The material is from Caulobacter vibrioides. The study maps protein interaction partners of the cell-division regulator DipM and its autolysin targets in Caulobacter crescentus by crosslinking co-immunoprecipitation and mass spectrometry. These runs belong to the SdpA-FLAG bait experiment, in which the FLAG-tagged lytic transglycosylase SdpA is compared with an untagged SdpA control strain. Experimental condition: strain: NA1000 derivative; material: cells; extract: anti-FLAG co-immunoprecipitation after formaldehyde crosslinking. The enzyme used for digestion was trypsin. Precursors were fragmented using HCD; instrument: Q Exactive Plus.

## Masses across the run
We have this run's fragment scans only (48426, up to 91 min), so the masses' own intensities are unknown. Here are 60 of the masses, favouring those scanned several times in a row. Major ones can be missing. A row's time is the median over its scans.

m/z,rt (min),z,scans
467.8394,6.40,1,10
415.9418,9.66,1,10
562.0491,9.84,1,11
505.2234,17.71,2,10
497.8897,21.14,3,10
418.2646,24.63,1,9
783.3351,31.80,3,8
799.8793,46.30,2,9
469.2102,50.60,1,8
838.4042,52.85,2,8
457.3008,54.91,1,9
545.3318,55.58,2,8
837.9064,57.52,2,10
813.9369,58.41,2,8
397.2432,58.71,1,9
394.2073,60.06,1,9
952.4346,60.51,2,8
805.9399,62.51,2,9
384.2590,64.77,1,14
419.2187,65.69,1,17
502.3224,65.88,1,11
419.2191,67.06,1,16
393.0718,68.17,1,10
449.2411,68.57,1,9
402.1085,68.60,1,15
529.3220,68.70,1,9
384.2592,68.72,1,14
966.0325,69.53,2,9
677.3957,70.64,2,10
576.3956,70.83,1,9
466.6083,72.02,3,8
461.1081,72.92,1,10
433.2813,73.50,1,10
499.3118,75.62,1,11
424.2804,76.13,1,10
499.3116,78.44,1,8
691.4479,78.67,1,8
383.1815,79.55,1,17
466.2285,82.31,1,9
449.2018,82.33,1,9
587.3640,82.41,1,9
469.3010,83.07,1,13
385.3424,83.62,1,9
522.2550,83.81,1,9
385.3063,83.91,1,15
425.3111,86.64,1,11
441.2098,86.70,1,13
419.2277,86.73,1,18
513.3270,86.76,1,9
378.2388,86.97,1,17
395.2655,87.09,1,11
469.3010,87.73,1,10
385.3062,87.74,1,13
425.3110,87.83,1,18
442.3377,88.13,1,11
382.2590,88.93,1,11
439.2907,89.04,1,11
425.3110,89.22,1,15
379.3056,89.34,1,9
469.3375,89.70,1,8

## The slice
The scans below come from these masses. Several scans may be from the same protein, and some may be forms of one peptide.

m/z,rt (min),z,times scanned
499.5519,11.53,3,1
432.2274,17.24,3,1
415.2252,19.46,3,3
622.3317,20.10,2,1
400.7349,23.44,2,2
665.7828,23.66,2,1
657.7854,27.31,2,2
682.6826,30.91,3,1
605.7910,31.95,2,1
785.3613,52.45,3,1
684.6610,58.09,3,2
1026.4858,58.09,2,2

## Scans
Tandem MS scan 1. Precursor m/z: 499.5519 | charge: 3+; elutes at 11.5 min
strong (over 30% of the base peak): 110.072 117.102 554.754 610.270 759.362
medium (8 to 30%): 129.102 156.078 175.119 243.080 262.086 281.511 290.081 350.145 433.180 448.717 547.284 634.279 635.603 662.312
Best candidate: VC[+57.0215]EPDHPDAETAR (0.99)
Matched peaks: {"110.072": "imm H", "175.119": "y1", "262.086": "internal-C[+57.0215]E-CO", "290.081": "internal-C[+57.0215]E", "350.145": "internal-PDH", "448.717": "y8++", "547.284": "y5", "554.754": "y10++", "610.270": "y11-H2O++", "662.312": "y6", "759.362": "y7"}

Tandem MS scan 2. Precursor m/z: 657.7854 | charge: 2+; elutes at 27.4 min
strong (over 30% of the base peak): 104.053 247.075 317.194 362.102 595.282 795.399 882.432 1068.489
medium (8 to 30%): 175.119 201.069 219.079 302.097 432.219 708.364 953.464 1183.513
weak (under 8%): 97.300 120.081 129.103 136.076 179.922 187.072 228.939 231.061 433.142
Best candidate: MDDASSLYDAAR (0.99)
Matched peaks: {"104.053": "imm M", "136.076": "imm Y", "175.119": "y1", "187.072": "internal-DA", "219.079": "a2", "231.061": "internal-DD", "247.075": "b2", "302.097": "internal-DDA", "317.194": "y3", "362.102": "b3", "432.219": "y4", "433.142": "b4", "595.282": "y5", "708.364": "y6", "795.399": "y7", "882.432": "y8", "953.464": "y9", "1068.489": "y10", "1183.513": "y11"}

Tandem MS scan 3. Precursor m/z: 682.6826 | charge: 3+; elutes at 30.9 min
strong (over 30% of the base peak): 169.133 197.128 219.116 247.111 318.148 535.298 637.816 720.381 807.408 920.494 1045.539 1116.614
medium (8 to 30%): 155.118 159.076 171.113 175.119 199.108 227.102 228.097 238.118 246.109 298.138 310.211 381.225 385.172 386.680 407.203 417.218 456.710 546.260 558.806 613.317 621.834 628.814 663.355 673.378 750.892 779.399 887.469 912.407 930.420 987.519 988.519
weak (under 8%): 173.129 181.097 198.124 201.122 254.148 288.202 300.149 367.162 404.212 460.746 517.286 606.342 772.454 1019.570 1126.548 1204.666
Best candidate: M[+15.9949]VAVEPEASPVLSGGAPGPHK (0.99)
Matched peaks: {"159.076": "internal-AS", "169.133": "internal-PV-CO", "171.113": "internal-VA", "173.129": "internal-LS-CO", "197.128": "internal-PV", "199.108": "internal-EP-CO", "201.122": "internal-LS", "219.116": "a2", "227.102": "internal-EP", "247.111": "b2", "254.148": "b3-CH4SO", "298.138": "internal-PEA", "310.211": "internal-PVL", "318.148": "b3", "381.225": "y3", "385.172": "internal-PEAS", "404.212": "y9++", "417.218": "b4", "460.746": "y10++", "535.298": "y5", "546.260": "b5", "558.806": "y12++", "606.342": "y6", "663.355": "y7", "720.381": "y8", "750.892": "y16++", "807.408": "y9", "912.407": "b9-H2O", "920.494": "y10", "930.420": "b9", "1019.570": "y11", "1116.614": "y12", "1126.548": "b11"}

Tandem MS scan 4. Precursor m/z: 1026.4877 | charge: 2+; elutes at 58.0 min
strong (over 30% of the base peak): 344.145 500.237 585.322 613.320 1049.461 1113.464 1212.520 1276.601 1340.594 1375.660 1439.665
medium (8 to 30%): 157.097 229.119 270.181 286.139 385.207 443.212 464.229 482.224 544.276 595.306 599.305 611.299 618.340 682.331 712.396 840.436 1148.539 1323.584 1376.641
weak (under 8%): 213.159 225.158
Best candidate: GVIDDIVQVSNDDAFAM[+15.9949]AR (0.99)
Matched peaks: {"157.097": "b2", "213.159": "internal-VI", "229.119": "internal-ID", "270.181": "b3", "344.145": "internal-IDD", "385.207": "b4", "443.212": "internal-VIDD", "464.229": "y4", "482.224": "b5-H2O", "500.237": "b5", "585.322": "a6", "595.306": "b6-H2O", "611.299": "y5", "613.320": "b6", "618.340": "y6-CH4SO", "682.331": "y6", "712.396": "b7", "840.436": "b8", "1049.461": "y10-CH4SO", "1113.464": "y10", "1148.539": "y11-CH4SO", "1212.520": "y11", "1276.601": "y12-CH4SO", "1323.584": "y12-NH3", "1340.594": "y12", "1375.660": "y13-CH4SO", "1439.665": "y13"}

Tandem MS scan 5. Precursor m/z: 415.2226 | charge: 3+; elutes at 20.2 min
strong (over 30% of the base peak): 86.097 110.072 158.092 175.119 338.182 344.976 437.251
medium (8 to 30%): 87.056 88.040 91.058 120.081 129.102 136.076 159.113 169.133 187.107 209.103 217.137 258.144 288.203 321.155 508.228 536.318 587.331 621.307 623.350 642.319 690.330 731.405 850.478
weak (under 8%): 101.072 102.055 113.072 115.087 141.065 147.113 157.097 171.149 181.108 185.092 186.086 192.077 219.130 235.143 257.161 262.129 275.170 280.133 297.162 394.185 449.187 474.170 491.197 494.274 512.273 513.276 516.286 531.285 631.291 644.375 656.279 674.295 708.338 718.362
Best candidate: NAAHGGISVVYR (0.99)
Matched peaks: {"86.097": "imm L/I", "87.056": "a1", "110.072": "imm H", "136.076": "imm Y", "158.092": "a2", "159.113": "internal-SV-CO", "175.119": "y1", "181.108": "internal-AH-CO", "186.086": "b2", "187.107": "internal-SV", "209.103": "internal-AH", "219.130": "y3++", "258.144": "internal-GIS", "321.155": "y2-NH3", "338.182": "y2", "394.185": "b4", "437.251": "y3", "491.197": "b6-NH3", "494.274": "y9++", "508.228": "b6", "536.318": "y4", "621.307": "b7", "623.350": "y5", "690.330": "b8-H2O", "708.338": "b8", "850.478": "y8"}

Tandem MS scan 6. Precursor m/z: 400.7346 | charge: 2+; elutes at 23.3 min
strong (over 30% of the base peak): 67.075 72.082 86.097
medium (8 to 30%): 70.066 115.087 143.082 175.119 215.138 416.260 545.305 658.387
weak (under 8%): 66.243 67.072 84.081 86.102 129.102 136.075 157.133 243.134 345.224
Best candidate: AALEALGR (0.99)
Matched peaks: {"86.097": "imm L/I", "115.087": "a2", "143.082": "b2", "175.119": "y1", "215.138": "internal-LE-CO", "243.134": "internal-LE", "345.224": "y3", "416.260": "y4", "545.305": "y5", "658.387": "y6"}

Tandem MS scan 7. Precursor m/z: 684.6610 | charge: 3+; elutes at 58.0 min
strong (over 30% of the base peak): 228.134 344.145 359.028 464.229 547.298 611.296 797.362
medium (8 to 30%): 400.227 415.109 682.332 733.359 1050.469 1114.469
Same neutral mass as scan 4, in a different charge state and at about the same time. Recurring here: that scan's y4, y5 and y6.
Best candidate: GVIDDIVQVSNDDAFAM[+15.9949]AR (0.60)
Matched peaks: {"344.145": "internal-IDD", "464.229": "y4", "547.298": "y5-CH4SO", "611.296": "y5", "682.332": "y6", "733.359": "y7-CH4SO", "797.362": "y7"}

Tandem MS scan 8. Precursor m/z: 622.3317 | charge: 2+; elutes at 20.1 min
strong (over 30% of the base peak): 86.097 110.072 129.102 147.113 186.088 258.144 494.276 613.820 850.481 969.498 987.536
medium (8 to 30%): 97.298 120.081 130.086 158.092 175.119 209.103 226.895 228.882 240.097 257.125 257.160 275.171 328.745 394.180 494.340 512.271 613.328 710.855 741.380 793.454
Same neutral mass as scan 5, at another charge and at about the same time. Recurring here: that scan's b2, b4, y1, y8 and y9++.
Best candidate: NAAHGGISVVYR (0.90)
Matched peaks: {"86.097": "imm L/I", "110.072": "imm H", "158.092": "a2", "175.119": "y1", "186.088": "b2", "209.103": "internal-AH", "240.097": "b3-NH3", "257.125": "b3", "258.144": "internal-GIS", "394.180": "b4", "494.276": "y9++", "613.328": "prec-H2O++", "613.820": "prec-NH3++", "793.454": "y7", "850.481": "y8", "987.536": "y9"}

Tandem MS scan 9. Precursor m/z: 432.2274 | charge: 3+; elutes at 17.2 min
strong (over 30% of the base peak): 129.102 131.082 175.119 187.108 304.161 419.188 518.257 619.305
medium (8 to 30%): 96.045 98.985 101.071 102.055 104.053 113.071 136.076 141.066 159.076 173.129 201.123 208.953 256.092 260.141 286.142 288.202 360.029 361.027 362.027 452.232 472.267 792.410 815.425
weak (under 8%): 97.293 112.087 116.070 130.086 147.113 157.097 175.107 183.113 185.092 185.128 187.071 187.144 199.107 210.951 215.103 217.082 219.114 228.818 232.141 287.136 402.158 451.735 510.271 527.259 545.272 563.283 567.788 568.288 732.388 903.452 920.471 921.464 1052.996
Best candidate: MKTTTLTVDER (0.98)
Matched peaks: {"102.055": "imm E", "104.053": "imm M", "112.087": "imm R-NH3", "175.119": "y1", "260.141": "b2", "287.136": "y2-NH3", "304.161": "y2", "402.158": "y3-NH3", "419.188": "y3", "518.257": "y4", "545.272": "b5-H2O", "563.283": "b5", "619.305": "y5", "732.388": "y6", "815.425": "y7-H2O"}

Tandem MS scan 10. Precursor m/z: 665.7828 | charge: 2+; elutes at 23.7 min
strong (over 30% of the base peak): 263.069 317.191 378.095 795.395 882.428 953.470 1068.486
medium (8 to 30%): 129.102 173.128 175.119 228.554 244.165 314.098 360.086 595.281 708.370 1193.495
Relative to scan 2, this peptide measures about 15.99 Da heavier. Recurring here: that scan's y1, y3, y5, y6, y7, y8, y9 and y10. Moved by the same mass: that scan's b2 to 263.069, b3 to 378.095.
Best candidate: M[+15.9949]DDASSLYDAAR (0.99)
Matched peaks: {"175.119": "y1", "263.069": "b2", "314.098": "b3-CH4SO", "317.191": "y3", "360.086": "b3-H2O", "378.095": "b3", "595.281": "y5", "708.370": "y6", "795.395": "y7", "882.428": "y8", "953.470": "y9", "1068.486": "y10"}

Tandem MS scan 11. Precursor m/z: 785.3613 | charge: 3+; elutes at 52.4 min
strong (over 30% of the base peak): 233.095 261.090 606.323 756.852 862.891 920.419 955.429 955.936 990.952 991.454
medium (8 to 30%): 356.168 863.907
Best candidate: EMLAANPDTFEMALTSDDARR (0.90)
Matched peaks: {"233.095": "a2", "261.090": "b2", "756.852": "y13++", "862.891": "y15++", "955.429": "y17++", "990.952": "y18++", "991.454": "y18++ M+1"}

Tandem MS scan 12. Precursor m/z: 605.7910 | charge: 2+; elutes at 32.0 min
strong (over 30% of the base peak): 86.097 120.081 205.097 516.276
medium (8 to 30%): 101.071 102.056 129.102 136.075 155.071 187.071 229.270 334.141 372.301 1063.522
Best candidate: FGEVFDPNTGK (0.90)
Matched peaks: {"102.056": "imm E", "120.081": "imm F", "129.102": "y1-H2O", "187.071": "internal-GE", "205.097": "b2", "334.141": "b3", "516.276": "y5", "1063.522": "y10"}

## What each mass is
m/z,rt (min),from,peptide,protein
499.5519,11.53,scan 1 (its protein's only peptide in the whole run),VC[+57.0215]EPDHPDAETAR,Ribosomal large subunit pseudouridine synthase C (A0A0H3C7P0) (rests on one peptide)
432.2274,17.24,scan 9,MKTTTLTVDER,chorismate mutase (A0A0H3C6N4)
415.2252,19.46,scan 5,NAAHGGISVVYR,hpf
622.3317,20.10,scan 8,NAAHGGISVVYR,hpf
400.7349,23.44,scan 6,AALEALGR,Microsomal dipeptidase (A0A0H3CAT8)
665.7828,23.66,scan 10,M[+15.9949]DDASSLYDAAR,cysteine synthase (A0A0H3CE62)
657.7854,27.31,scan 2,MDDASSLYDAAR,cysteine synthase (A0A0H3CE62)
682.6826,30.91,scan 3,M[+15.9949]VAVEPEASPVLSGGAPGPHK,cysteine synthase (A0A0H3CE62)
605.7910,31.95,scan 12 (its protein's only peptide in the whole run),FGEVFDPNTGK,iolA (rests on one peptide)
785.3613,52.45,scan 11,EMLAANPDTFEMALTSDDARR,Microsomal dipeptidase (A0A0H3CAT8)
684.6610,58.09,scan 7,GVIDDIVQVSNDDAFAM[+15.9949]AR (uncertain),"cysteine synthase (A0A0H3CE62), if the peptide is right"
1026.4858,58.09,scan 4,GVIDDIVQVSNDDAFAM[+15.9949]AR,cysteine synthase (A0A0H3CE62)

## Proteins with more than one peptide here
- Scans 2, 3, 4 and 10: 3 peptides of cysteine synthase (CCNA_03740, A0A0H3CE62). These scans cover residues 1-12, 219-239 and 255-273 of its 328 residues. Scan 7 may belong here too.
- Scans 6 and 11: 2 peptides of Microsomal dipeptidase (CCNA_02832, A0A0H3CAT8). These scans cover residues 130-150 and 301-308 of its 422 residues.